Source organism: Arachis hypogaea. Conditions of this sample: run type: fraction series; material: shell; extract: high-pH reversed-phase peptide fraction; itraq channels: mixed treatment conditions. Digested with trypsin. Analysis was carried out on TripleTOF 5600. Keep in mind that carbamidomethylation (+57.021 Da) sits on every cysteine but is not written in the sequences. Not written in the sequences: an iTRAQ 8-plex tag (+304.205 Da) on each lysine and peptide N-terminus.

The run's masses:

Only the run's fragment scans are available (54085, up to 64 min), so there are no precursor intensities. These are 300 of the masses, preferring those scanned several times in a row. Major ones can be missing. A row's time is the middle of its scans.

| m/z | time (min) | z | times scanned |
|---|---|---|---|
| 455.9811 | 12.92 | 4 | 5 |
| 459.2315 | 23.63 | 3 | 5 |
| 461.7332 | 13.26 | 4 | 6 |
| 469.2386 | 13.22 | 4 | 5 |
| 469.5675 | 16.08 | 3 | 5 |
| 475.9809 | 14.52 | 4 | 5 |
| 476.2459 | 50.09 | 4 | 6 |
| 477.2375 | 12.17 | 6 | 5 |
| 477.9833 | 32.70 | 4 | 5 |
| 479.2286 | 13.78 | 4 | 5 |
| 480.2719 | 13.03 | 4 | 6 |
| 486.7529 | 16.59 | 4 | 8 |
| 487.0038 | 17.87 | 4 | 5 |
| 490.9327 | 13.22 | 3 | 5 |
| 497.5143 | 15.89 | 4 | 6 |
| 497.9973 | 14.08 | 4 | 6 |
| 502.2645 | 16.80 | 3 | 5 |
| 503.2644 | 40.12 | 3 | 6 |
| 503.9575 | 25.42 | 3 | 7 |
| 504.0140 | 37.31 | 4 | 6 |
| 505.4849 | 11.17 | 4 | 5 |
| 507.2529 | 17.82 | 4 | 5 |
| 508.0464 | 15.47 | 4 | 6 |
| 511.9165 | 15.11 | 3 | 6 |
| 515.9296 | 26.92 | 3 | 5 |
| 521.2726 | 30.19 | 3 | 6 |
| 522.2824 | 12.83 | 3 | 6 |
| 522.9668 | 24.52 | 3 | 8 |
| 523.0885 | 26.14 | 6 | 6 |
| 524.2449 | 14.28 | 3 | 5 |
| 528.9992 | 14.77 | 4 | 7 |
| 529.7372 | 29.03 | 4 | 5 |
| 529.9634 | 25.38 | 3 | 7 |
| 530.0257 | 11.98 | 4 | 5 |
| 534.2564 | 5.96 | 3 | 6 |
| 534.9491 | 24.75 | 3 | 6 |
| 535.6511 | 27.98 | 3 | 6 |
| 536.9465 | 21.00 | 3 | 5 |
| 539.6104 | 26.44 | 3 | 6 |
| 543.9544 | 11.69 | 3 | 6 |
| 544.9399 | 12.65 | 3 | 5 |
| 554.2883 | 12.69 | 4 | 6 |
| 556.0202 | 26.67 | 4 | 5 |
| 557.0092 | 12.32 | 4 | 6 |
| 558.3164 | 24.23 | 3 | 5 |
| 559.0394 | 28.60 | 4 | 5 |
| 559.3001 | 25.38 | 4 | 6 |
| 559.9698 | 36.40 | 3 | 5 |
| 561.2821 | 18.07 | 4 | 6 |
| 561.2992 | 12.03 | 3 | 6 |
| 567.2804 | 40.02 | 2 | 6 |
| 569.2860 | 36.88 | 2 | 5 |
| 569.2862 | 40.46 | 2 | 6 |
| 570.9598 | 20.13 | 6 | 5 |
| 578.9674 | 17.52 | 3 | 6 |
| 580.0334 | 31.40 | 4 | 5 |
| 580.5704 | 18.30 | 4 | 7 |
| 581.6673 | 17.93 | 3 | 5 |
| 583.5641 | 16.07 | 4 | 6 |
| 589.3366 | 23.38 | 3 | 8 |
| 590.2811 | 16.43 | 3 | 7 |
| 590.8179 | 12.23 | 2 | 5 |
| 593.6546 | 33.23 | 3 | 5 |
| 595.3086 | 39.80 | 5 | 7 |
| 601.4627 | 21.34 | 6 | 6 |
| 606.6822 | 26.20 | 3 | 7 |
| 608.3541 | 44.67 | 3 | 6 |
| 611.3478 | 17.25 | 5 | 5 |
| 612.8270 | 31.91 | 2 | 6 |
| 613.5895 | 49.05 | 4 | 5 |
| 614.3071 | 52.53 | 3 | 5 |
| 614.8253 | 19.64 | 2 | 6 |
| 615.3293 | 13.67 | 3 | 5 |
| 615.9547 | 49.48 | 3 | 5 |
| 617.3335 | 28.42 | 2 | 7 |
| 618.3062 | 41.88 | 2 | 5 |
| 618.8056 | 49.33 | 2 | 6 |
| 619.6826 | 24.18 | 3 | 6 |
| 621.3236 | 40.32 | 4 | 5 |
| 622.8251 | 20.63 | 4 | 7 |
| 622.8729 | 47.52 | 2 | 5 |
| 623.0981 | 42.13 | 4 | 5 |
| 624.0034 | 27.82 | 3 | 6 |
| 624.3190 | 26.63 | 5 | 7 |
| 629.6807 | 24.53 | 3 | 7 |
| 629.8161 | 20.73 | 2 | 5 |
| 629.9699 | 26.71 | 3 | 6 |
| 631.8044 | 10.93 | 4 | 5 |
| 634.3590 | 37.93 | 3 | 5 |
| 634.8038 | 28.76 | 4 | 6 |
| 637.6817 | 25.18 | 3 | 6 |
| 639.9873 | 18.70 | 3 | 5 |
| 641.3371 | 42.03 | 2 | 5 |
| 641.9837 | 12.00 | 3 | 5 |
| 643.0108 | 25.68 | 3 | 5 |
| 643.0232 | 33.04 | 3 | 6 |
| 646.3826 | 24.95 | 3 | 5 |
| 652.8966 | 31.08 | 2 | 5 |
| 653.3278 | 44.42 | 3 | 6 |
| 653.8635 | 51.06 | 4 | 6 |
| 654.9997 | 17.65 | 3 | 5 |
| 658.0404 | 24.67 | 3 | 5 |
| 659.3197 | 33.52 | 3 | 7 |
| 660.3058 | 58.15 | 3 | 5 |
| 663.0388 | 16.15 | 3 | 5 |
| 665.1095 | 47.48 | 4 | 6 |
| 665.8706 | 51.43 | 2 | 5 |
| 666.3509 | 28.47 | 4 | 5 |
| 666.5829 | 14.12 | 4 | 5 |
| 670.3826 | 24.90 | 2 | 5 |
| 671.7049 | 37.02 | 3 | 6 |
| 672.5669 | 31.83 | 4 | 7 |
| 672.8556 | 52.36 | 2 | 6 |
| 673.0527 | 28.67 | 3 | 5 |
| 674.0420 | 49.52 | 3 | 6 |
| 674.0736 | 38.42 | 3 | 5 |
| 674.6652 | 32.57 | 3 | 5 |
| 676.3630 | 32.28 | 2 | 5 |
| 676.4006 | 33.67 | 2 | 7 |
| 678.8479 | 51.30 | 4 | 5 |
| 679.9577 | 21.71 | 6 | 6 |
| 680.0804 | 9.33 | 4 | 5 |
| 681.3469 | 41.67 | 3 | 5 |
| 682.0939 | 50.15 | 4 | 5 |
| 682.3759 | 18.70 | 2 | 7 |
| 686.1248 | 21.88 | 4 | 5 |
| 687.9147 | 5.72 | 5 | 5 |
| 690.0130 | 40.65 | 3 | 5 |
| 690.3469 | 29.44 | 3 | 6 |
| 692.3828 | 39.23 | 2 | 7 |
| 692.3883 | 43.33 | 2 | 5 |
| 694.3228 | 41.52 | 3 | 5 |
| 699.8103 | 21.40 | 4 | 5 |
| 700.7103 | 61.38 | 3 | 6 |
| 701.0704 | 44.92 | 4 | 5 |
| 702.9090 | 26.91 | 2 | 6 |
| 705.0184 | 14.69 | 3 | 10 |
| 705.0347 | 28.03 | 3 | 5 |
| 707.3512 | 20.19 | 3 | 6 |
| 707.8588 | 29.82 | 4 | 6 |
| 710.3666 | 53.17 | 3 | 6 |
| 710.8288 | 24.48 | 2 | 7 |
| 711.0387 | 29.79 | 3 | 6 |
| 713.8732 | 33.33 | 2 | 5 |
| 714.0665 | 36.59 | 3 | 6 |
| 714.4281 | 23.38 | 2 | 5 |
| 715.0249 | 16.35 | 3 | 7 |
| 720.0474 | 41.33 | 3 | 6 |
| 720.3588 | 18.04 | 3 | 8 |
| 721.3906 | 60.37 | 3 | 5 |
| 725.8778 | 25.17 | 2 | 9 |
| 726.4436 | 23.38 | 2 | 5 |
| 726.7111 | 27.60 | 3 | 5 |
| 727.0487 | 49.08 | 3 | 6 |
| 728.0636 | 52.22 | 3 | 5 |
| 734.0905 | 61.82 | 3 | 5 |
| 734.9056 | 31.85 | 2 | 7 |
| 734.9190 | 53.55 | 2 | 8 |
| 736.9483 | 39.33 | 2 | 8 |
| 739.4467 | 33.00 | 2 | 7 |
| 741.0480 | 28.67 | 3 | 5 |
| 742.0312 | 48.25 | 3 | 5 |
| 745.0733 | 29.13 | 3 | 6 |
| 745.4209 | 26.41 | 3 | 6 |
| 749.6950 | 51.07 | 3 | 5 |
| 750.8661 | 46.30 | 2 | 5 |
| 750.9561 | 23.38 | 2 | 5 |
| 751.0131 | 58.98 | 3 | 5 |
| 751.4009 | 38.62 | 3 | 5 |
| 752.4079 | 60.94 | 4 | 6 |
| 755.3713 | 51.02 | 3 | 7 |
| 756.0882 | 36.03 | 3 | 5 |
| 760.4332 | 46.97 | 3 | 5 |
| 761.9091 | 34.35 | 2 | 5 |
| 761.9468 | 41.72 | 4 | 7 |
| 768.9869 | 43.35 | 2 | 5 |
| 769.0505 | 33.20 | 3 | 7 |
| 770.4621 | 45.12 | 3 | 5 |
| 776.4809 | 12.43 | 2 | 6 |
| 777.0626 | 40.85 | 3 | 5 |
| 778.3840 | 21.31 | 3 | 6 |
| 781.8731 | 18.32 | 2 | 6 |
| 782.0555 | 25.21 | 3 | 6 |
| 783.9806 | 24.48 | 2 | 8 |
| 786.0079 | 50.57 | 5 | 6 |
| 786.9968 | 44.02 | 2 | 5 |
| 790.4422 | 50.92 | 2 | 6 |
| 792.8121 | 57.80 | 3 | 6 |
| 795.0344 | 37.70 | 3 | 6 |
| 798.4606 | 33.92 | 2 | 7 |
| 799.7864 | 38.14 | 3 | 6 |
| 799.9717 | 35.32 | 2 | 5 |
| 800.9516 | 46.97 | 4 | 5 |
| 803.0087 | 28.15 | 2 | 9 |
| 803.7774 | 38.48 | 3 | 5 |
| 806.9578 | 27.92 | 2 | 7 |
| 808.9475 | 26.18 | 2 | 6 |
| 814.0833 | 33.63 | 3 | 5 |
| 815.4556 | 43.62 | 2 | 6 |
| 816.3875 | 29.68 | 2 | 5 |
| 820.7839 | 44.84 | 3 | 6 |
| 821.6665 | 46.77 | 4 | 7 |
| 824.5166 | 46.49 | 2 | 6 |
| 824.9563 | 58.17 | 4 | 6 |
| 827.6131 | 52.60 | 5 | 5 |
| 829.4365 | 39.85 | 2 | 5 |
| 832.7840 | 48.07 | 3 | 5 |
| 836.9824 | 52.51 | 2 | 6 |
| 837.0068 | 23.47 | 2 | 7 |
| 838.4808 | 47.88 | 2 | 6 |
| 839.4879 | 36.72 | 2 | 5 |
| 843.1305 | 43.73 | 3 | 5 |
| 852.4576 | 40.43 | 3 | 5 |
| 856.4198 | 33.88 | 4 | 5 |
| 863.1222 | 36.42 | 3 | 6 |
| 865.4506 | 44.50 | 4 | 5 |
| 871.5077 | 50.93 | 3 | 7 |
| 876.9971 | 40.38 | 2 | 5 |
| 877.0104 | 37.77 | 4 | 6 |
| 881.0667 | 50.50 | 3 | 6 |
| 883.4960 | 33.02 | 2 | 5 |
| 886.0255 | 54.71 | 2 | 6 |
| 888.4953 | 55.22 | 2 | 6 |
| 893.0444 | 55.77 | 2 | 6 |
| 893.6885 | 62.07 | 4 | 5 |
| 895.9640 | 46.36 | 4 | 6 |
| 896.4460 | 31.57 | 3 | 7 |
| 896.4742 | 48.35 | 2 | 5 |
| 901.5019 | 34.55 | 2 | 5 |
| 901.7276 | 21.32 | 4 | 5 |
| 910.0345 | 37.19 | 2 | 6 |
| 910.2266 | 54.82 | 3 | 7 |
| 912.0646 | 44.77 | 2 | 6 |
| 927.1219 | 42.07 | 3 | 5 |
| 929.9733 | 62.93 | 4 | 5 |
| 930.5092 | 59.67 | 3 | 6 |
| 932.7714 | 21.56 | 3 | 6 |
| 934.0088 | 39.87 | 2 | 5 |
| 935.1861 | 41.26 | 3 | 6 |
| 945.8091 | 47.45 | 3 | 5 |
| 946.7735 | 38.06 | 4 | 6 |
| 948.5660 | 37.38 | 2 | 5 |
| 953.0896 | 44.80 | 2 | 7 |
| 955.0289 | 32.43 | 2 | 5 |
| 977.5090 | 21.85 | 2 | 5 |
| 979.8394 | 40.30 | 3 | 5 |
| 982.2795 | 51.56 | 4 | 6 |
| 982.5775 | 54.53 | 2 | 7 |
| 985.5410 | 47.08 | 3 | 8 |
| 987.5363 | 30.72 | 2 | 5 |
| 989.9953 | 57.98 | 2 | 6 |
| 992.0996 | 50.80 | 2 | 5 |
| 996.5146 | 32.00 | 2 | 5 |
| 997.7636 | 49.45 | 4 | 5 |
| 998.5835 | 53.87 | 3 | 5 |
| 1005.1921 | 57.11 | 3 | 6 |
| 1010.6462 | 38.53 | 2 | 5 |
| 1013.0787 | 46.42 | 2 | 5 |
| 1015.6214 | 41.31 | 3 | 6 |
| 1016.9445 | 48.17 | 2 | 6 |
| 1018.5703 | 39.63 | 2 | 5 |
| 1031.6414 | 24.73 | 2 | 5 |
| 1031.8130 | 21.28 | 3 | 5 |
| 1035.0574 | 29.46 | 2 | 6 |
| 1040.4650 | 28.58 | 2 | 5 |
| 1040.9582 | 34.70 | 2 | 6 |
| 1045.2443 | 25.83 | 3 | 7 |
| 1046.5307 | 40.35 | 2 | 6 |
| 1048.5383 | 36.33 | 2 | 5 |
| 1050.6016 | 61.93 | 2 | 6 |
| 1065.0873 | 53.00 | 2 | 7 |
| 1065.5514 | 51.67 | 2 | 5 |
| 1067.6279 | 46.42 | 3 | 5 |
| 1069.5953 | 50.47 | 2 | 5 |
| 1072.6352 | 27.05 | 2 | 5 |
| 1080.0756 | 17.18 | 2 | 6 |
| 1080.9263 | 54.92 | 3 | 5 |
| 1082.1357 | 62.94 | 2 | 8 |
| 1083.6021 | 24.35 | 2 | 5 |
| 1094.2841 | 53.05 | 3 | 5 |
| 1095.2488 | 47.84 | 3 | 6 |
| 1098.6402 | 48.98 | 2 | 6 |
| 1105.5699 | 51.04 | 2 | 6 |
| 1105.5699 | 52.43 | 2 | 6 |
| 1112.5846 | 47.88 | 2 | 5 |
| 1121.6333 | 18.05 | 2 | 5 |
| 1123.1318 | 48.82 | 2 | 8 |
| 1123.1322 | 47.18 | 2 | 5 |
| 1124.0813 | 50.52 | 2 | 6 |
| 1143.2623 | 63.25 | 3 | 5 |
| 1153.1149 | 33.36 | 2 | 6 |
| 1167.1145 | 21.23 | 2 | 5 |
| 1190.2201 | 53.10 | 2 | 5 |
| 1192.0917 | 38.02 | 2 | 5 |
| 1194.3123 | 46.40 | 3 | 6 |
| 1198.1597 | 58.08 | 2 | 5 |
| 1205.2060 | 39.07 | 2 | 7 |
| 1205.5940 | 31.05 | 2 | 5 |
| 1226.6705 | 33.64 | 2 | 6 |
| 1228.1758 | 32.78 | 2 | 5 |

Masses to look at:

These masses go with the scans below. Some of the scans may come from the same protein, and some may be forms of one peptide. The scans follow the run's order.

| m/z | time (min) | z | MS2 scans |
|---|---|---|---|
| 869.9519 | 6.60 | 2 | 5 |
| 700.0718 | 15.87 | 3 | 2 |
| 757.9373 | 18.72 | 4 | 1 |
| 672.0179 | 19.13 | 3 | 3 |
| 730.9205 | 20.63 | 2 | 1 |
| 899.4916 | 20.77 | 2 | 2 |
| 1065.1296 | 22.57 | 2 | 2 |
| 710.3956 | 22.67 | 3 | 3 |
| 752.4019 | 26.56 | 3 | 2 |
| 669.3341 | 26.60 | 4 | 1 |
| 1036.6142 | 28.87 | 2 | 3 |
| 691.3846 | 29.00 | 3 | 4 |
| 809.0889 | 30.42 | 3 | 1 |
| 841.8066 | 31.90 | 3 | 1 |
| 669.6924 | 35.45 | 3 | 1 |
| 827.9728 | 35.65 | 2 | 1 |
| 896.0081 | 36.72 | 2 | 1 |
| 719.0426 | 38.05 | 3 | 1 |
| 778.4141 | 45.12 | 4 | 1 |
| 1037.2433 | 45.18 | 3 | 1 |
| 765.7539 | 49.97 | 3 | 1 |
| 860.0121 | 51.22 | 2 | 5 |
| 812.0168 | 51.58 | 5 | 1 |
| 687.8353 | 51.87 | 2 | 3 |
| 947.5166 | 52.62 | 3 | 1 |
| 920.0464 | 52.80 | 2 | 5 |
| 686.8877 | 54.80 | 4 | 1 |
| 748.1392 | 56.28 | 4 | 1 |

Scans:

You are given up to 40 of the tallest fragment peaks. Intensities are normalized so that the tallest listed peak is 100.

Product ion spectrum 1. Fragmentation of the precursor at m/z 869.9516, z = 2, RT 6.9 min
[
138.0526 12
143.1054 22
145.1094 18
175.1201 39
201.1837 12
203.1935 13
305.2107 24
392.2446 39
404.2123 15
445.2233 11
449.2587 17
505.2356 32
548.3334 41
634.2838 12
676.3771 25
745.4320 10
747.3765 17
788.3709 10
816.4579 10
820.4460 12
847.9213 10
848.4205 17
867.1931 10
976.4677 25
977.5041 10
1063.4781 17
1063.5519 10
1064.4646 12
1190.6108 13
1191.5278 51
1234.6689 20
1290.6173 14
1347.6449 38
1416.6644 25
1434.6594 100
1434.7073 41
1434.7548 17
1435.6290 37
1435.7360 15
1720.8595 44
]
Likeliest peptide: SGVQSGATLETGGDR
Confidence in the match: 0.99
From: aldehyde dehydrogenase (NAD(+)) (Ahy_B03g062736, A0A444ZVP7)
What each peak is: y1 (175.1201); cleaved tag (305.2107); b1 (392.2446); b2 (449.2587); y5 (505.2356); b3 (548.3334); y6 (634.2838); y7 (747.3765); b6 (820.4460); y8 (848.4205); y10 (976.4677); b10 (1234.6689); y13 (1290.6173); y14 (1347.6449)

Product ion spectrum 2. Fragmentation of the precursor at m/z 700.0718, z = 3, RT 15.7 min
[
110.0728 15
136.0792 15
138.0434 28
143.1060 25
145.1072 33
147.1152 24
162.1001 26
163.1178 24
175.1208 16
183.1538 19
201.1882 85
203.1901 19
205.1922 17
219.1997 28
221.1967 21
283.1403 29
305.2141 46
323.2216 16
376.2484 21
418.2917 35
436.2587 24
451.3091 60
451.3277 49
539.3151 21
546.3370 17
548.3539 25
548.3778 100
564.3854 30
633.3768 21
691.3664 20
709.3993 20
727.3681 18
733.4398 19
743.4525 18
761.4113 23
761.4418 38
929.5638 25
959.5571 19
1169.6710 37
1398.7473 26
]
Likeliest peptide: LQSQPTPLPGQVPK
Confidence in the match: 0.90
From: Mitochondrial carnitine/acylcarnitine carrier-like protein (Ahy_Scaffold1g107446, A0A444WVX3)
What each peak is: internal PGQ (283.1403); b1 (418.2917); y1 (451.3091); y2 (548.3778); b3 (633.3768); y11++ (733.4398); b4 (761.4418); y6 (929.5638); b6 (959.5571); b8 (1169.6710)

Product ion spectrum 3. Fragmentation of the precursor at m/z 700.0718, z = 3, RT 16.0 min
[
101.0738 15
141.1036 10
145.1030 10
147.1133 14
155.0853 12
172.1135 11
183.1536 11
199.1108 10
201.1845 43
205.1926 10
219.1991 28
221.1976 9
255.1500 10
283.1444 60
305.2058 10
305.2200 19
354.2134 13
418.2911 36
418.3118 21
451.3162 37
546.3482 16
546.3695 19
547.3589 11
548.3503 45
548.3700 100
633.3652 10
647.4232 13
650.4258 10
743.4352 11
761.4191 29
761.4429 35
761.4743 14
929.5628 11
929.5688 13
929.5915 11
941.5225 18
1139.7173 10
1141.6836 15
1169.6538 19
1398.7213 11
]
Same precursor as scan 2 and at about the same time. Shared peaks include that scan's b1, b4, y1, y2 and y6.
Likeliest peptide: LQSQPTPLPGQVPK
Confidence in the match: 0.99
From: Mitochondrial carnitine/acylcarnitine carrier-like protein (Ahy_Scaffold1g107446, A0A444WVX3)
What each peak is: b1 (418.2911); y1 (451.3162); b2 (546.3482); y2 (548.3700); b4-H2O (743.4352); b4 (761.4429); y6 (929.5688); b6-H2O (941.5225); y8 (1139.7173)

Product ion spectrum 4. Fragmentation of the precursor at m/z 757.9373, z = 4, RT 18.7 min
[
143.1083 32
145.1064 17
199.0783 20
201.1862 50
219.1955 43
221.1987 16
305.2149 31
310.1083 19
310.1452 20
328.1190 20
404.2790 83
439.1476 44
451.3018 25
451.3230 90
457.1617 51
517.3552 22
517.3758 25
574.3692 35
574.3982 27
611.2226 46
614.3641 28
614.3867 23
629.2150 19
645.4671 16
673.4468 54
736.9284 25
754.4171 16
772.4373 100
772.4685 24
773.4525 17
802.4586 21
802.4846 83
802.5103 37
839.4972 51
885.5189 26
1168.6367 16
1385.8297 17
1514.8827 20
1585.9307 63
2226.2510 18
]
Likeliest peptide: VIGVEPTESNILSGGKPGPHK
Confidence in the match: 0.90
From: Cysteine synthase (Ahy_A03g011429, A0A445DQT8)
What each peak is: b1 (404.2790); y1 (451.3230); b2 (517.3552); b4 (673.4468); y9++ (736.9284); b5 (802.5103); y5 (839.4972); y8 (1385.8297); y10 (1585.9307)

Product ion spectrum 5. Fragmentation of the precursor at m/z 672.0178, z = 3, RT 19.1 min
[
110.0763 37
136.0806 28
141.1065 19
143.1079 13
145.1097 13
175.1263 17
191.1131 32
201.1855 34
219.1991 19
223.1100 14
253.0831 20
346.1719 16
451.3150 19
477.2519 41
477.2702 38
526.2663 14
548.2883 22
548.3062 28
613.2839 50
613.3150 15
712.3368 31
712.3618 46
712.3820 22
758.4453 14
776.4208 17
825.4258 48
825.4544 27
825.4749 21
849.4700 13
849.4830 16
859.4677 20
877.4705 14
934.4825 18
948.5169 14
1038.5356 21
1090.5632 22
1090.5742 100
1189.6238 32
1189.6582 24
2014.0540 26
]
Likeliest peptide: REGETVNVLVSYTSR
Confidence in the match: 0.99
From: Legume lectin domain-containing protein (Ahy_B09g098981, A0A444XSK8)
What each peak is: y3-NH3 (346.1719); y4 (526.2663); y5 (613.2839); y6 (712.3618); b4 (776.4208); y7 (825.4544); a5 (849.4700); b5-H2O (859.4677); b5 (877.4705); b7 (1090.5742); b8 (1189.6582)

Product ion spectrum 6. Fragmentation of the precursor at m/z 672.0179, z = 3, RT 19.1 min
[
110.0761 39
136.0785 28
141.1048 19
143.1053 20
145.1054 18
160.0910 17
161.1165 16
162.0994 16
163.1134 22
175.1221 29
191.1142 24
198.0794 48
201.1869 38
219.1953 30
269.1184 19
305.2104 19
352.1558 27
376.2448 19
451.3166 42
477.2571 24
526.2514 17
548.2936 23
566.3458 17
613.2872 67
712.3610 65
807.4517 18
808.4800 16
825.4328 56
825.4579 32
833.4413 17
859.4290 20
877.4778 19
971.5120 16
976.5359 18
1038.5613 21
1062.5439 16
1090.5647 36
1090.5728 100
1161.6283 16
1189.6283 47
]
The same precursor as scan 5 and at about the same time. The peaks in common include scan 5's b5, b7, y5, y6 and y7.
Likeliest peptide: REGETVNVLVSYTSR
Confidence in the match: 0.99
From: Legume lectin domain-containing protein (Ahy_B09g098981, A0A444XSK8)
What each peak is: imm(Y) (136.0785); y1 (175.1221); cleaved tag (305.2104); y5 (613.2872); y6 (712.3610); y7-H2O (807.4517); y7 (825.4579); b5 (877.4778); b6 (976.5359); y9 (1038.5613); b7 (1090.5728); b8 (1189.6283)

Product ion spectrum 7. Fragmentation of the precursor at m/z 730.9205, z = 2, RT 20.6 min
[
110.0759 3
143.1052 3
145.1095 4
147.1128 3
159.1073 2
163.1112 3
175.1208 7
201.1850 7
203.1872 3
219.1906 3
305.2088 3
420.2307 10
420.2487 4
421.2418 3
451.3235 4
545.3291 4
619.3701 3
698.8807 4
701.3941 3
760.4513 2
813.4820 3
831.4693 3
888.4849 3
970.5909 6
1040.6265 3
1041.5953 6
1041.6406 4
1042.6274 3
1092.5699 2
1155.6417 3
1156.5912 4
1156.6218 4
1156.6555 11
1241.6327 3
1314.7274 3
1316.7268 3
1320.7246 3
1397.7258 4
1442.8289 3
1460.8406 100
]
Likeliest peptide: DAGVIAGLN(deam)VAR
Confidence in the match: 0.30
From: Luminal-binding protein (Ahy_B03g064609, A0A444ZZY1), if the peptide is right
What each peak is: y1 (175.1208); y7 (701.3941); b5 (760.4513); b6-H2O (813.4820); y11 (1041.5953); p (1460.8406)

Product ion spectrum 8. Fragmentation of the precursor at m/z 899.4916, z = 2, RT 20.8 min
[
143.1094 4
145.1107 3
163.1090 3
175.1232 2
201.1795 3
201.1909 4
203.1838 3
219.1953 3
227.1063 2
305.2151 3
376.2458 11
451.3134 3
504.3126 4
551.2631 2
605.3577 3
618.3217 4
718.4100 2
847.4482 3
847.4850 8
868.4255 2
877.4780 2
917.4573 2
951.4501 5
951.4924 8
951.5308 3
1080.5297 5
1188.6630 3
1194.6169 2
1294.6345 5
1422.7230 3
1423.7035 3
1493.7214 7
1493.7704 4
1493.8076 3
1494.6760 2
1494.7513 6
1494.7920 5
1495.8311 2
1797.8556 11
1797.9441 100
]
Likeliest peptide: AQTLEPFSVSATSR
Confidence in the match: 0.90
From: FHA domain-containing protein (Ahy_A04g021033, A0A445DJ60)
What each peak is: cleaved tag (305.2151); b1 (376.2458); b2 (504.3126); b3 (605.3577); b5 (847.4850); y9 (951.4924); y10 (1080.5297); y13 (1422.7230)

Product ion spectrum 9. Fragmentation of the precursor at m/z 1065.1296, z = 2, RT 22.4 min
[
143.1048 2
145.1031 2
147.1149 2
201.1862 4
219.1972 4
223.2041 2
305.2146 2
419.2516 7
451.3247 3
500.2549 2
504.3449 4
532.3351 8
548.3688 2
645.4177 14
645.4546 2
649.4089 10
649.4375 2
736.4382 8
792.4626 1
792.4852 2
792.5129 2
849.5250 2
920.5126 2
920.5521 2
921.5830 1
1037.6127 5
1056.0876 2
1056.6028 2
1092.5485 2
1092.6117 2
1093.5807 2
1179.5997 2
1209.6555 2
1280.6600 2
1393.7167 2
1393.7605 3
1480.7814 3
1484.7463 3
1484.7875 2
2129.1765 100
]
Likeliest peptide: NLIFQGDSTISPTK
Confidence in the match: 0.99
From: Legume lectin domain-containing protein (Ahy_B09g098981, A0A444XSK8)
What each peak is: b1 (419.2516); y1 (451.3247); a2 (504.3449); b2 (532.3351); b3 (645.4177); y3 (649.4089); y4 (736.4382); b4 (792.4852); y5 (849.5250); b5 (920.5521); y7 (1037.6127); p-H2O++ (1056.0876); p-NH3++ (1056.6028); b7 (1092.6117); b8 (1179.5997); y9 (1209.6555); b9 (1280.6600); b10 (1393.7605); b11 (1480.7814); y11 (1484.7875); p (2129.1765)

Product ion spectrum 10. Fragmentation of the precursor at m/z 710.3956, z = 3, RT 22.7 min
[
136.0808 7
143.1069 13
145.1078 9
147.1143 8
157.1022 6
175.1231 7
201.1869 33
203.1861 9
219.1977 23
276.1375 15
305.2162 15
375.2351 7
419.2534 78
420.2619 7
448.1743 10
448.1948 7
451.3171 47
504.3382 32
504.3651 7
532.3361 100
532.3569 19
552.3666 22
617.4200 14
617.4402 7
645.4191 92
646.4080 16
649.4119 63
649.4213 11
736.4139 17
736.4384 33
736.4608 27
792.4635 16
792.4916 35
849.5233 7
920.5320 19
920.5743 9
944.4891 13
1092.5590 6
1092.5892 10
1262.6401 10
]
The same neutral mass as scan 9, in a different charge state and at about the same time. The peaks in common include scan 9's b1, b2, b3, b4, b7, y1, y3 and y5.
Likeliest peptide: NLIFQGDSTISPTK
Confidence in the match: 0.99
From: Legume lectin domain-containing protein (Ahy_B09g098981, A0A444XSK8)
What each peak is: b1 (419.2534); y1 (451.3171); a2 (504.3382); b2 (532.3361); y2 (552.3666); a3 (617.4200); b3 (645.4191); y3 (649.4213); y4 (736.4608); b4 (792.4916); y5 (849.5233); b7 (1092.5892)

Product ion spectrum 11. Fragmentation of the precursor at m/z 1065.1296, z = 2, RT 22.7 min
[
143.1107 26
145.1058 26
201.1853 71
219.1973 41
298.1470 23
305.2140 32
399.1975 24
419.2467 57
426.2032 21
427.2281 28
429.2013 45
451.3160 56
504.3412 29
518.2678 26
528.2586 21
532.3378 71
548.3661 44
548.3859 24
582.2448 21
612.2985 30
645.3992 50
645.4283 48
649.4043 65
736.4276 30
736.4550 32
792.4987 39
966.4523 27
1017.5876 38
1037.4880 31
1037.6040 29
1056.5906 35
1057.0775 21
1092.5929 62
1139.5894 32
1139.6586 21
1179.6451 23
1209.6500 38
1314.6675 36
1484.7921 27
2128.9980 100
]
Same precursor as scan 9 and at about the same time. Shared peaks include that scan's b3, b4, b7, y1, y4, y7, y9 and y11.
Likeliest peptide: NLIFQGDSTISPTK
Confidence in the match: 0.95
From: Legume lectin domain-containing protein (Ahy_B09g098981, A0A444XSK8)
What each peak is: cleaved tag (305.2140); y1 (451.3160); a2 (504.3412); b2 (532.3378); b3 (645.4283); y4 (736.4550); b4 (792.4987); y7 (1037.6040); p-NH3++ (1056.5906); b7 (1092.5929); b8 (1179.6451); y9 (1209.6500); y11 (1484.7921)

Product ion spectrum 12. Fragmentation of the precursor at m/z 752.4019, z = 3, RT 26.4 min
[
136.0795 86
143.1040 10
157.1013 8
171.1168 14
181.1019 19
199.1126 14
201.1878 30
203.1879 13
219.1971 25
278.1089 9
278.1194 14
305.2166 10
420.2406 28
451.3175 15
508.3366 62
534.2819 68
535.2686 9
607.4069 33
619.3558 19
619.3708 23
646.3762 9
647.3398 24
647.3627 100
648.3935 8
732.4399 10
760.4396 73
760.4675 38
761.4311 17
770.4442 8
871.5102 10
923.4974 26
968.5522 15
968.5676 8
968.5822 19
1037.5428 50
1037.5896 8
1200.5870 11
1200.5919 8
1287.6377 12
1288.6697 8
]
Likeliest peptide: DNLIYNYSPTYVGK
Confidence in the match: 0.99
From: folate gamma-glutamyl hydrolase (Ahy_B08g092264, A0A444Y3F7)
What each peak is: b1 (420.2406); y1 (451.3175); y2 (508.3366); b2 (534.2819); y3 (607.4069); a3 (619.3708); b3 (647.3627); b4 (760.4396); y5 (871.5102); b5 (923.4974); y6 (968.5676); b6 (1037.5428); y7-H2O (1037.5896); b7 (1200.5919); b8 (1287.6377)

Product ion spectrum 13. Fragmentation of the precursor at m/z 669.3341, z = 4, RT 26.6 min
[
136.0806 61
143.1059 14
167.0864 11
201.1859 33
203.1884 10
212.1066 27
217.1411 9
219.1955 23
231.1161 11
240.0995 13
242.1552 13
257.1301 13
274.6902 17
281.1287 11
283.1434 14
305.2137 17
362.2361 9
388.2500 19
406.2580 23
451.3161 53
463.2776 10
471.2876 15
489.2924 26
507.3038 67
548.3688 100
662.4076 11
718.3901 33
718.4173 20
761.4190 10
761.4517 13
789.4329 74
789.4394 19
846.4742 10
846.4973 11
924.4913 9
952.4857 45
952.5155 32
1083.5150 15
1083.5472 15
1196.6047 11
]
Likeliest peptide: TTPNAYMLQQFDNPSNPK
Confidence in the match: 0.99
From: Cysteine synthase (Ahy_A03g011429, A0A445DQT8)
What each peak is: y2++ (274.6902); cleaved tag (305.2137); b1 (406.2580); y1 (451.3161); b2-H2O (489.2924); b2 (507.3038); y2 (548.3688); y3 (662.4076); b4 (718.3901); b5 (789.4394); y5 (846.4973); b6 (952.5155); b7 (1083.5472)

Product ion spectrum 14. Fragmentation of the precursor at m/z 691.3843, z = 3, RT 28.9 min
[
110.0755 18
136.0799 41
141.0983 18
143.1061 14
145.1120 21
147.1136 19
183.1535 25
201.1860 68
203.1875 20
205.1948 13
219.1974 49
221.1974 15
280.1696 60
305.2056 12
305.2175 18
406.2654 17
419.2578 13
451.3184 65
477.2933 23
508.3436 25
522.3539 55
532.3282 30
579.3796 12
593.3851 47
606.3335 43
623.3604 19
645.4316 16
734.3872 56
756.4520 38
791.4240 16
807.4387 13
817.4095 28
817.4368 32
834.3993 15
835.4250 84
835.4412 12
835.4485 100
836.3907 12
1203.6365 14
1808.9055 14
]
Likeliest peptide: TAEQTPLSALYAAK
Confidence in the match: 0.99
From: aldehyde dehydrogenase (NAD(+)) (Ahy_B03g062736, A0A444ZVP7)
What each peak is: b1 (406.2654); y1 (451.3184); b2 (477.2933); y2 (522.3539); y3 (593.3851); b3 (606.3335); b4 (734.3872); y4 (756.4520); b5-H2O (817.4368); b5 (835.4485); b9 (1203.6365)

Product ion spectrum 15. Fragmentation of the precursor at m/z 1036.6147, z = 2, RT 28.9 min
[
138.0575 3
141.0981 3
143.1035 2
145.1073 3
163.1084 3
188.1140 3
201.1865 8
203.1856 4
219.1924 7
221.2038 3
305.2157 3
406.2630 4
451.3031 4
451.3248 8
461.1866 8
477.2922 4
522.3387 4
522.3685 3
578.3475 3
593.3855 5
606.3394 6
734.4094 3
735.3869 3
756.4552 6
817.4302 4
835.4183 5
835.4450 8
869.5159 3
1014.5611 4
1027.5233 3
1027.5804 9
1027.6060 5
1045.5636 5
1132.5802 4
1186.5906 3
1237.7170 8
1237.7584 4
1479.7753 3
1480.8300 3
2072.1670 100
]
Same neutral mass as scan 14, in a different charge state and at about the same time. The peaks in common include scan 14's b1, b2, b3, b5, y1, y3 and y4.
Likeliest peptide: TAEQTPLSALYAAK
Confidence in the match: 0.99
From: aldehyde dehydrogenase (NAD(+)) (Ahy_B03g062736, A0A444ZVP7)
What each peak is: b1 (406.2630); y1 (451.3248); b2 (477.2922); a3 (578.3475); y3 (593.3855); b3 (606.3394); b4 (734.4094); y4 (756.4552); b5-H2O (817.4302); b5 (835.4450); p-H2O++ (1027.5804); y7 (1027.6060); b7 (1045.5636); y9 (1237.7584); b11 (1479.7753)

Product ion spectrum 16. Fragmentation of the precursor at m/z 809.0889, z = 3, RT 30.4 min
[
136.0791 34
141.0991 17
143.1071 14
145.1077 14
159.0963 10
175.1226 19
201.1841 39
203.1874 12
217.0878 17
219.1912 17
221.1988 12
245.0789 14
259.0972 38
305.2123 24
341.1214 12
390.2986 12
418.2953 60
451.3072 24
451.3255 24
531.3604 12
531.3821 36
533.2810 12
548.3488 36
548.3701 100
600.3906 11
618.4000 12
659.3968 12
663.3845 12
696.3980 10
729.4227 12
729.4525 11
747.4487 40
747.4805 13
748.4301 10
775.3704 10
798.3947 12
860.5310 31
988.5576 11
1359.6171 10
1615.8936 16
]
Likeliest peptide: LLSELQSEDENDAEPK
Confidence in the match: 0.90
From: K Homology domain-containing protein (Ahy_A09g042730, A0A444XRP0)
What each peak is: cleaved tag (305.2123); a1 (390.2986); b1 (418.2953); y1 (451.3255); b2 (531.3821); y2 (548.3701); b3-H2O (600.3906); y3-H2O (659.3968); b4-H2O (729.4525); b4 (747.4487); b5 (860.5310)

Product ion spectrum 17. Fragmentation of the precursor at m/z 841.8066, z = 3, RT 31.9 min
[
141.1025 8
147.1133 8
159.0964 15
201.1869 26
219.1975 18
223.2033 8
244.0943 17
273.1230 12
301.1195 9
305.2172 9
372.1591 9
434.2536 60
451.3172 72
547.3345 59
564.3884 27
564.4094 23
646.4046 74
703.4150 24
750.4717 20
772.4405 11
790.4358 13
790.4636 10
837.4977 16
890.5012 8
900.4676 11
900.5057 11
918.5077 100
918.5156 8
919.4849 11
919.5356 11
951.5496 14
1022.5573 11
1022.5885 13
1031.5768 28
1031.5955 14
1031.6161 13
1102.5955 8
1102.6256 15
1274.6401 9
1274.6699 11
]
Likeliest peptide: ELVGSQIAGDQVANSWIK
Confidence in the match: 0.99
From: Aminopeptidase (Ahy_A07g033251, A0A445C8Y0)
What each peak is: b1 (434.2536); y1 (451.3172); b2 (547.3345); y2 (564.4094); b3 (646.4046); b4 (703.4150); y3 (750.4717); b5-H2O (772.4405); b5 (790.4636); y4 (837.4977); b6-H2O (900.5057); b6 (918.5156); y5 (951.5496); y6 (1022.5885); b7 (1031.5955); b8 (1102.6256); b10 (1274.6699)

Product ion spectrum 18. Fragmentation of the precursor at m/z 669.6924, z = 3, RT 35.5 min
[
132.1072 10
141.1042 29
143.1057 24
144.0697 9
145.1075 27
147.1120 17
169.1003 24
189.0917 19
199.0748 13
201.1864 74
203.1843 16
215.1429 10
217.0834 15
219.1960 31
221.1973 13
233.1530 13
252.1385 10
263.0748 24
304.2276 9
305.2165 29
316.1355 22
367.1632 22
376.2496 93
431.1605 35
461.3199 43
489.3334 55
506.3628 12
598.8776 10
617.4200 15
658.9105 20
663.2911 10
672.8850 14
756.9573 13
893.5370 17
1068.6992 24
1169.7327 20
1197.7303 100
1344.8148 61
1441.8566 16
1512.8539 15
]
Likeliest peptide: AIKFEFPAM(ox)DTL
Confidence in the match: 0.99
From: Ribulose bisphosphate carboxylase large chain (Ahy_B02g059664, A0A445AH34)
What each peak is: y2-H2O (215.1429); internal DT (217.0834); y2 (233.1530); b1 (376.2496); internal PAM(ox)D (431.1605); b3++ (461.3199); b2 (489.3334); y6 (663.2911); b8++ (756.9573); b4 (1068.6992); b5 (1197.7303); b6 (1344.8148); b7 (1441.8566)

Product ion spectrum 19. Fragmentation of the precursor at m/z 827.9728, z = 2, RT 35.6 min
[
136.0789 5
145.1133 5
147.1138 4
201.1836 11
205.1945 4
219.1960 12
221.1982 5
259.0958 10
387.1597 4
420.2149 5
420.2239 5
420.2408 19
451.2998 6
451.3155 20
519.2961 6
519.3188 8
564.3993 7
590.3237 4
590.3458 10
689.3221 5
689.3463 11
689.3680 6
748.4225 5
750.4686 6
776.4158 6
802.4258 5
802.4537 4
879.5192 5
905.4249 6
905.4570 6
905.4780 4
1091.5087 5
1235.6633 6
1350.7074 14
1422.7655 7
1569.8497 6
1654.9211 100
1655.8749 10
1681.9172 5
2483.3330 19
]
Likeliest peptide: DVAWEWLK
Confidence in the match: 0.99
From: a variant or close relative of Aminopeptidase (Ahy_A07g033251, A0A445C8Y0)
What each peak is: b1 (420.2408); y1 (451.3155); b2 (519.2961); y2 (564.3993); b3 (590.3458); a4 (748.4225); y3 (750.4686); b4 (776.4158); y4 (879.5192); b5 (905.4570); p (1654.9211)

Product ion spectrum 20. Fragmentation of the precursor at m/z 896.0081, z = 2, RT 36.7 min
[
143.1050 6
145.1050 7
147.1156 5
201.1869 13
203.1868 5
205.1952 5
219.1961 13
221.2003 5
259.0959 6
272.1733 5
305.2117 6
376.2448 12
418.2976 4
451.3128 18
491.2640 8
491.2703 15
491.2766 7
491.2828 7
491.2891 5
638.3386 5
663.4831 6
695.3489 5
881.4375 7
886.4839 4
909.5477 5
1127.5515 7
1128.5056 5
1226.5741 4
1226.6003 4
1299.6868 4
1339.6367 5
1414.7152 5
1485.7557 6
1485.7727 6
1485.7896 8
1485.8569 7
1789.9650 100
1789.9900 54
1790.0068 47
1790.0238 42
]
Likeliest peptide: ADFGSVMDVLK via the M+1 peak
Confidence in the match: 0.80
From: threonine synthase (Ahy_B08g094345, A0A444Y8N8), if the peptide is right
What each peak is: cleaved tag (305.2117); b1 (376.2448); y1 (451.3128); b2 (491.2766); b3 (638.3386); y3 (663.4831); p-H2O++ (886.4839); y5 (909.5477); b8 (1127.5515); b9 (1226.6003); p (1789.9900)

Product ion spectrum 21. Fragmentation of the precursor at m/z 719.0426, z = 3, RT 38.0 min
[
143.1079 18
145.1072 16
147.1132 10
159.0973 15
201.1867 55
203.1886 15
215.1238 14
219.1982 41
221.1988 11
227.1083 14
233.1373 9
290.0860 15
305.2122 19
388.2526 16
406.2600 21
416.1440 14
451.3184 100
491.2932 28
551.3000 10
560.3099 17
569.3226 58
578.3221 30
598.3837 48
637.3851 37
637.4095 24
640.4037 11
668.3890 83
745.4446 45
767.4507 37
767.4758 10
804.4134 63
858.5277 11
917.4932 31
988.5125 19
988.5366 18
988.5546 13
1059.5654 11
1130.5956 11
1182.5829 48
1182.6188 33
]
Likeliest peptide: WSPELAAACEVWK
Confidence in the match: 0.99
From: Ribulose bisphosphate carboxylase large chain (Ahy_B02g059664, A0A445AH34)
What each peak is: cleaved tag (305.2122); y1 (451.3184); b1 (491.2932); b2-H2O (560.3099); b2 (578.3221); y2 (637.4095); b4 (804.4134); b5 (917.4932); b6 (988.5366); b7 (1059.5654); b8 (1130.5956)

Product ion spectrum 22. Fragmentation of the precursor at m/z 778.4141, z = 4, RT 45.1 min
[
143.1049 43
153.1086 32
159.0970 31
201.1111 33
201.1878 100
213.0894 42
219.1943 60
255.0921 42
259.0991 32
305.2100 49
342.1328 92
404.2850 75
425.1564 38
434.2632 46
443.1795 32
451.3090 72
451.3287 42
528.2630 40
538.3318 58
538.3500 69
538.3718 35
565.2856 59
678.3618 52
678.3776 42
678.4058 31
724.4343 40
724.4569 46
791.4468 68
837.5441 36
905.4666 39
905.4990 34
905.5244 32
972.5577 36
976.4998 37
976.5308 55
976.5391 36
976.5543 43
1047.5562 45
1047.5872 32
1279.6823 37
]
Likeliest peptide: EMLLGGAALDATGVPMPNETLSVSK via the M+1 peak
Confidence in the match: 0.55
Close rivals: EMLLGGAALDATGVPMPN(deam)ETLSVSK, probability 0.35
From: Isopropylmalate dehydrogenase-like domain-containing protein (Ahy_A07g034604, A0A445CCC7)
What each peak is under the best match: cleaved tag (305.2100); b1 (434.2632); y2 (538.3500); b2 (565.2856); b3 (678.3776); y4 (724.4569); y5 (837.5441); b6 (905.4990); b7 (976.5391); b8 (1047.5872)

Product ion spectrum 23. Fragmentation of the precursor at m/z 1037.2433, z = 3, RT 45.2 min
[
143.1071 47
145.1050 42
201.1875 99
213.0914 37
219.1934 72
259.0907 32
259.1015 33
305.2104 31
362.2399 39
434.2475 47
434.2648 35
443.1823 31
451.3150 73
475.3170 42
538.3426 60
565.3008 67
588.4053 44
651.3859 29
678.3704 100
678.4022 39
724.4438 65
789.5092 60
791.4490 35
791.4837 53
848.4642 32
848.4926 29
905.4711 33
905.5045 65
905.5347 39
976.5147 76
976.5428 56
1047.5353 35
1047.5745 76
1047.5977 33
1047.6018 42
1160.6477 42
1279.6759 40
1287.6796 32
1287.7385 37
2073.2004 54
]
Likeliest peptide: EMLLGGAALDATGVPMPNETLSVSK
Confidence in the match: 0.99
From: Isopropylmalate dehydrogenase-like domain-containing protein (Ahy_A07g034604, A0A445CCC7)
What each peak is: cleaved tag (305.2104); b1 (434.2475); y1 (451.3150); y2 (538.3426); b2 (565.3008); b3 (678.3704); y4 (724.4438); b4 (791.4490); b5 (848.4926); b6 (905.5045); b7 (976.5428); b8 (1047.5745); b9 (1160.6477)

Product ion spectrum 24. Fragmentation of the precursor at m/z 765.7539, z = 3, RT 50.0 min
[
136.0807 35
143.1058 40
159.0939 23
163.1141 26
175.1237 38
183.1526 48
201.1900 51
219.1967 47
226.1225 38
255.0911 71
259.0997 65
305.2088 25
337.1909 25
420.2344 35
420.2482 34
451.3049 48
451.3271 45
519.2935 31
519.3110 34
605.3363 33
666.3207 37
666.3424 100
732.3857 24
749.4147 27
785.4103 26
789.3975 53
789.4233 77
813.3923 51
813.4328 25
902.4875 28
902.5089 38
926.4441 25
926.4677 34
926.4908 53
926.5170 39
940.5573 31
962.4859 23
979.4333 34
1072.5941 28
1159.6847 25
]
Likeliest peptide: DVM(ox)FLPISGLIGTNLQTR
Confidence in the match: 0.90
From: Tr-type G domain-containing protein (Ahy_A03g010752, A0A445DNE3)
What each peak is: cleaved tag (305.2088); b1 (420.2344); b2 (519.3110); b3 (666.3424); y6 (732.3857); b4-CH4SO (749.4147); y7 (789.4233); y8 (902.5089); b5 (926.4908); y10 (1072.5941)

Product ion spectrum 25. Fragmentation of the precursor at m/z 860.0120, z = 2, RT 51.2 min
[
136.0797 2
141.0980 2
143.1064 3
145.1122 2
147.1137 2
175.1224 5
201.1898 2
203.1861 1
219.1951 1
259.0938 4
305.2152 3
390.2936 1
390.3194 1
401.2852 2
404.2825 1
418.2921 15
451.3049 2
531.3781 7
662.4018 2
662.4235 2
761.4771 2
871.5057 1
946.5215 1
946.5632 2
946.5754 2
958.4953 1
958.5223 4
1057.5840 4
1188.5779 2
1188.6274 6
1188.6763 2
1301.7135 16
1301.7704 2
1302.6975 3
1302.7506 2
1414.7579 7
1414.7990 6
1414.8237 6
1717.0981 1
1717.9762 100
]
Likeliest peptide: IIMVSGGINEILR
Confidence in the match: 0.99
From: K Homology domain-containing protein (Ahy_A09g042730, A0A444XRP0)
What each peak is: y1 (175.1224); a1 (390.2936); y3 (401.2852); b1 (418.2921); b2 (531.3781); b3 (662.4235); b4 (761.4771); y8 (871.5057); y9 (958.5223); y10 (1057.5840); y11 (1188.6274); y12 (1301.7135); b11-NH3 (1414.7990)

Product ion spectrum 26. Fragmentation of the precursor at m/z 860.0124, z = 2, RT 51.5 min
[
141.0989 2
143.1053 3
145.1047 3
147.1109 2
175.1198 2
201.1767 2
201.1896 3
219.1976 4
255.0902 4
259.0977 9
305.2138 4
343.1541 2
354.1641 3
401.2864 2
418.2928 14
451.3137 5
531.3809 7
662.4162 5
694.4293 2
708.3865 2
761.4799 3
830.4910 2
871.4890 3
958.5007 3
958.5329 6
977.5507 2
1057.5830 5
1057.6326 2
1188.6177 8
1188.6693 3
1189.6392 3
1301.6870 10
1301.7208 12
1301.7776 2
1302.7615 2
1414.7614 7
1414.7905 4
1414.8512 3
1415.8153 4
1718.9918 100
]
Same precursor as scan 25 and at about the same time. The peaks in common include that scan's b4, y1, y3, y8, y9, y10, y11 and y12.
Likeliest peptide: IIMVSGGINEILR
Confidence in the match: 0.99
From: K Homology domain-containing protein (Ahy_A09g042730, A0A444XRP0)
What each peak is: y1 (175.1198); y3 (401.2864); b1 (418.2928); b2 (531.3809); b3 (662.4162); b4 (761.4799); b5-H2O (830.4910); y8 (871.4890); y9 (958.5329); y10 (1057.5830); b8-H2O (1057.6326); y11 (1188.6177); b10-NH3 (1301.6870); y12 (1301.7208); b11-NH3 (1414.7905); p (1718.9918)

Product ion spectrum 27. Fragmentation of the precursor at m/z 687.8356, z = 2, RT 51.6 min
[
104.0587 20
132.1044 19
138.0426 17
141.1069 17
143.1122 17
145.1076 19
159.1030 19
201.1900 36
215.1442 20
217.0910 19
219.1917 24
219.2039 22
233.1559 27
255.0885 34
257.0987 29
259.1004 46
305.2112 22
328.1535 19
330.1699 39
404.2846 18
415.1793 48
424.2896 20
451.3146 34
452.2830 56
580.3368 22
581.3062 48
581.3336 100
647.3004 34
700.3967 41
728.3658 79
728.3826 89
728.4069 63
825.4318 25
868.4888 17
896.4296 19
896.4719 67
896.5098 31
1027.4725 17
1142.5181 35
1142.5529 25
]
Likeliest peptide: FEFPAMDTL
Confidence in the match: 0.99
From: Ribulose bisphosphate carboxylase large chain (Ahy_B02g059664, A0A445AH34)
What each peak is: y1 (132.1044); cleaved tag (305.2112); y3-H2O (330.1699); a1 (424.2896); b1 (452.2830); b2 (581.3336); y6 (647.3004); a3 (700.3967); b3 (728.3826); b4 (825.4318); a5 (868.4888); b5 (896.4719); b7 (1142.5529)

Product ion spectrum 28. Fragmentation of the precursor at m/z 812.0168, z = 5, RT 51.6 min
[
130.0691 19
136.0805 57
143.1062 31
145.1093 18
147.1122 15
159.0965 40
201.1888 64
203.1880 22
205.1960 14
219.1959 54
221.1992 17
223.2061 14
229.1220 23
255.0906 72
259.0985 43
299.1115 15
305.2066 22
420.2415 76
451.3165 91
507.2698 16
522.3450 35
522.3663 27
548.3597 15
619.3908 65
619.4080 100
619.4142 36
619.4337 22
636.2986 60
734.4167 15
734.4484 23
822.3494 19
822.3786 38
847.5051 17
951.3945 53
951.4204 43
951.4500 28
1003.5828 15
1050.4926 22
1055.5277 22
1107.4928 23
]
Likeliest peptide: N(deam)SEWEVGYNAMTDKYENLVEAGVIDPAK
Confidence in the match: 0.90
From: RuBisCO large subunit-binding protein subunit alpha (Ahy_A03g016918, A0A445E4X3)
What each peak is: b1 (420.2415); y1 (451.3165); b2 (507.2698); y2 (522.3450); y3 (619.4080); y4 (734.4484); b4 (822.3786); y5 (847.5051); b5 (951.4500); b6 (1050.4926)

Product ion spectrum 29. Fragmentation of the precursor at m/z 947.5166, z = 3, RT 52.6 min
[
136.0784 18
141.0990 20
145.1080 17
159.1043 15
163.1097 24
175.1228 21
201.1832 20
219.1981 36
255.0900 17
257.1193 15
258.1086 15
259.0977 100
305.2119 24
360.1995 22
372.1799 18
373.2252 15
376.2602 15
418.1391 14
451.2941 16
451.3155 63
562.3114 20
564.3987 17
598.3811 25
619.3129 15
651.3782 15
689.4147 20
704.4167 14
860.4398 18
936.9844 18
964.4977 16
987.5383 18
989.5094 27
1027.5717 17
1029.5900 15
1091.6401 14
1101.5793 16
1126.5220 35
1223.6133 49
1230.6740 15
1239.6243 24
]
Likeliest peptide: EQGIQEIQQQIGEVNEIFK via the M+2 peak
Confidence in the match: 0.45
Close rivals: EQGIQEIQQQIGEVN(deam)EIFK via the M+1 peak, probability 0.15; EQGIQEIQQQ(deam)IGEVNEIFK via the M+1 peak, probability 0.05
From: t-SNARE coiled-coil homology domain-containing protein (Ahy_A01g003737, A0A445ETQ0), if the peptide is right
What each peak is under the best match: cleaved tag (305.2119); y1 (451.3155); b2 (562.3114); y2 (598.3811); b6 (989.5094); y16-H2O++ (1101.5793); b8 (1230.6740)

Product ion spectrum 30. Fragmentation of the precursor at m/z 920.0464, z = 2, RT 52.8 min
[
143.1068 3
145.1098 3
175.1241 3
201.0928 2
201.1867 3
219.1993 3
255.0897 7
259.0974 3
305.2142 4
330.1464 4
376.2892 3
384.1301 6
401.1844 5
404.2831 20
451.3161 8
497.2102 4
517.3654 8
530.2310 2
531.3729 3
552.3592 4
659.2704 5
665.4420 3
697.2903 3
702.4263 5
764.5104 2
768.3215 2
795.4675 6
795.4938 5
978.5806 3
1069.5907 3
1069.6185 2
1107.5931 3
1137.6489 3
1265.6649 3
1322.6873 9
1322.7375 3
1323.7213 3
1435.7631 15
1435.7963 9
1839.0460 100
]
Likeliest peptide: VLGSAEYLPVFALR
Confidence in the match: 0.90
From: K Homology domain-containing protein (Ahy_A02g008888, A0A445EFN7)
What each peak is: cleaved tag (305.2142); a1 (376.2892); b1 (404.2831); b2 (517.3654); y6 (702.4263); y8 (978.5806); b8 (1137.6489); y11 (1265.6649); y12 (1322.6873); y13 (1435.7963)

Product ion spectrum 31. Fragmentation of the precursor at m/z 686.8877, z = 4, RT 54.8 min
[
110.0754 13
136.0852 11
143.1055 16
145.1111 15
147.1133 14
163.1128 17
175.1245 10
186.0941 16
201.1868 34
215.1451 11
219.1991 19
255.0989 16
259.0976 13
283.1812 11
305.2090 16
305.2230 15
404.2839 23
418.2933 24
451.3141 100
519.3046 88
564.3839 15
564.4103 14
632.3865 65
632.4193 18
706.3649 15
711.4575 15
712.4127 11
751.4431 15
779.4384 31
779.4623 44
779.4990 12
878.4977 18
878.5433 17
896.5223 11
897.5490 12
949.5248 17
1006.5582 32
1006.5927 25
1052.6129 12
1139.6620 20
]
Likeliest peptide: VDIFVAGIGTGGTISGVGQFLK
Confidence in the match: 0.90
From: Cysteine synthase (Ahy_A03g011429, A0A445DQT8)
What each peak is: b1 (404.2839); y1 (451.3141); b2 (519.3046); y2 (564.4103); b3 (632.3865); y3 (711.4575); b4 (779.4623); b5 (878.5433); b7 (1006.5927); y8 (1139.6620)

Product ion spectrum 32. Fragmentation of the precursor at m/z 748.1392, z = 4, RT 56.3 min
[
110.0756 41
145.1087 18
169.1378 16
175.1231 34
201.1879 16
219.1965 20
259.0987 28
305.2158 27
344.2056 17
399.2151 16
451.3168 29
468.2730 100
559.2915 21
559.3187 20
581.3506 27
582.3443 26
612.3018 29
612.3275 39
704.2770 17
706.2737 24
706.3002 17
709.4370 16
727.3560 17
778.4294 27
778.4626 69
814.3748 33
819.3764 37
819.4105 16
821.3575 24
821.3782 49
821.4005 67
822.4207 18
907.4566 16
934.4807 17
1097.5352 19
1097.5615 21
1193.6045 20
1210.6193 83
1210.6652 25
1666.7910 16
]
Likeliest peptide: YIQESFAN(deam)GTLHLIGLLSDGGVHSR
Confidence in the match: 0.70
Close rivals: YIQESFANGTLHLIGLLSDGGVHSR via the M+1 peak, probability 0.15
From: 2,3-bisphosphoglycerate-independent phosphoglycerate mutase (Ahy_A04g018609, A0A445DE35)
What each peak is under the best match: cleaved tag (305.2158); y3 (399.2151); b1 (468.2730); b2 (581.3506); y6 (612.3275); y7 (727.3560); y15-H2O++ (778.4294); y8 (814.3748); y11 (1097.5615); y12-NH3 (1193.6045); y12 (1210.6652)

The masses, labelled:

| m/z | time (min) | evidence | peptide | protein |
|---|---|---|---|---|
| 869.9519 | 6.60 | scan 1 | SGVQSGATLETGGDR | aldehyde dehydrogenase (NAD(+)) (A0A444ZVP7) |
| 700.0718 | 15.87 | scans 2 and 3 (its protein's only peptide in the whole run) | LQSQPTPLPGQVPK | Mitochondrial carnitine/acylcarnitine carrier-like protein (A0A444WVX3) (rests on one peptide) |
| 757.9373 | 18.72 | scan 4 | VIGVEPTESNILSGGKPGPHK | Cysteine synthase (A0A445DQT8) |
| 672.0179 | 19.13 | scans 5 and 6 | REGETVNVLVSYTSR | Legume lectin domain-containing protein (A0A444XSK8) |
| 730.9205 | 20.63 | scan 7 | DAGVIAGLN(deam)VAR (only a guess) | Luminal-binding protein (A0A444ZZY1), if the peptide is right |
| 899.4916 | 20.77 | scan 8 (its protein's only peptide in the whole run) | AQTLEPFSVSATSR | FHA domain-containing protein (A0A445DJ60) (rests on one peptide) |
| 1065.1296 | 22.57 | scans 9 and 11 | NLIFQGDSTISPTK | Legume lectin domain-containing protein (A0A444XSK8) |
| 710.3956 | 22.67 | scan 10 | NLIFQGDSTISPTK | Legume lectin domain-containing protein (A0A444XSK8) |
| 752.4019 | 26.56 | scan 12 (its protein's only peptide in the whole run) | DNLIYNYSPTYVGK | folate gamma-glutamyl hydrolase (A0A444Y3F7) (rests on one peptide) |
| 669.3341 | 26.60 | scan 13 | TTPNAYMLQQFDNPSNPK | Cysteine synthase (A0A445DQT8) |
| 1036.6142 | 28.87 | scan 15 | TAEQTPLSALYAAK | aldehyde dehydrogenase (NAD(+)) (A0A444ZVP7) |
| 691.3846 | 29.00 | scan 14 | TAEQTPLSALYAAK | aldehyde dehydrogenase (NAD(+)) (A0A444ZVP7) |
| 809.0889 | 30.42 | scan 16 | LLSELQSEDENDAEPK | K Homology domain-containing protein (A0A444XRP0) |
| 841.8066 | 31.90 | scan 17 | ELVGSQIAGDQVANSWIK | Aminopeptidase (A0A445C8Y0) |
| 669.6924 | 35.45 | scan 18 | AIKFEFPAM(ox)DTL | Ribulose bisphosphate carboxylase large chain (A0A445AH34) |
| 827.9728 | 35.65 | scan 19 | DVAWEWLK | a variant or close relative of Aminopeptidase (A0A445C8Y0) |
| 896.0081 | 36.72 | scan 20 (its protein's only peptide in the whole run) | ADFGSVMDVLK via the M+1 peak (uncertain) | threonine synthase (A0A444Y8N8), if the peptide is right (rests on one peptide) |
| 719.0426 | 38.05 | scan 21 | WSPELAAACEVWK | Ribulose bisphosphate carboxylase large chain (A0A445AH34) |
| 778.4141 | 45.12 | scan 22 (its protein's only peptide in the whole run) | EMLLGGAALDATGVPMPNETLSVSK via the M+1 peak (uncertain) | Isopropylmalate dehydrogenase-like domain-containing protein (A0A445CCC7) (rests on one peptide) |
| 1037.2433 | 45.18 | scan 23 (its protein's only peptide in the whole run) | EMLLGGAALDATGVPMPNETLSVSK | Isopropylmalate dehydrogenase-like domain-containing protein (A0A445CCC7) (rests on one peptide) |
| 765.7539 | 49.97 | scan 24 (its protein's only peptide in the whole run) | DVM(ox)FLPISGLIGTNLQTR | Tr-type G domain-containing protein (A0A445DNE3) (rests on one peptide) |
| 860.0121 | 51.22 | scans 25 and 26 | IIMVSGGINEILR | K Homology domain-containing protein (A0A444XRP0) |
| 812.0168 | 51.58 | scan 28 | N(deam)SEWEVGYNAMTDKYENLVEAGVIDPAK | RuBisCO large subunit-binding protein subunit alpha (A0A445E4X3) |
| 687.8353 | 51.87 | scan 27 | FEFPAMDTL | Ribulose bisphosphate carboxylase large chain (A0A445AH34) |
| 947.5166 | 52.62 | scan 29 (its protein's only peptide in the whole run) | EQGIQEIQQQIGEVNEIFK via the M+2 peak (only a guess) | t-SNARE coiled-coil homology domain-containing protein (A0A445ETQ0), if the peptide is right (rests on one peptide) |
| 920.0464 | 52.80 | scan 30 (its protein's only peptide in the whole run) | VLGSAEYLPVFALR | K Homology domain-containing protein (A0A445EFN7) (rests on one peptide) |
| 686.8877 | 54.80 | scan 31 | VDIFVAGIGTGGTISGVGQFLK | Cysteine synthase (A0A445DQT8) |
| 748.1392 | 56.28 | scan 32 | YIQESFAN(deam)GTLHLIGLLSDGGVHSR (modification uncertain) | 2,3-bisphosphoglycerate-independent phosphoglycerate mutase (A0A445DE35) |

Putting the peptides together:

- Scans 1, 14 and 15: 2 peptides of aldehyde dehydrogenase (NAD(+)) (Ahy_B03g062736, A0A444ZVP7). These scans cover residues 256-269 and 422-436 of its 564 residues.
- Scans 4, 13 and 31: 3 peptides of Cysteine synthase (Ahy_A03g011429, A0A445DQT8). These scans cover residues 224-241, 259-280 and 288-308 of its 408 residues.
- Scans 5, 6, 9, 10 and 11: 2 peptides of Legume lectin domain-containing protein (Ahy_B09g098981, A0A444XSK8). These scans cover residues 49-62 and 195-209 of its 275 residues.
- Scans 16, 25 and 26: 2 peptides of K Homology domain-containing protein (Ahy_A09g042730, A0A444XRP0). These scans cover residues 85-97 and 106-121 of its 336 residues.
- Scans 17 and 19: 2 peptides of Aminopeptidase (Ahy_A07g033251, A0A445C8Y0) or of its close relatives.
- Scans 18, 21 and 27: 3 peptides of Ribulose bisphosphate carboxylase large chain (Ahy_B02g059664, A0A445AH34). These scans cover residues 458-482 of its 482 residues.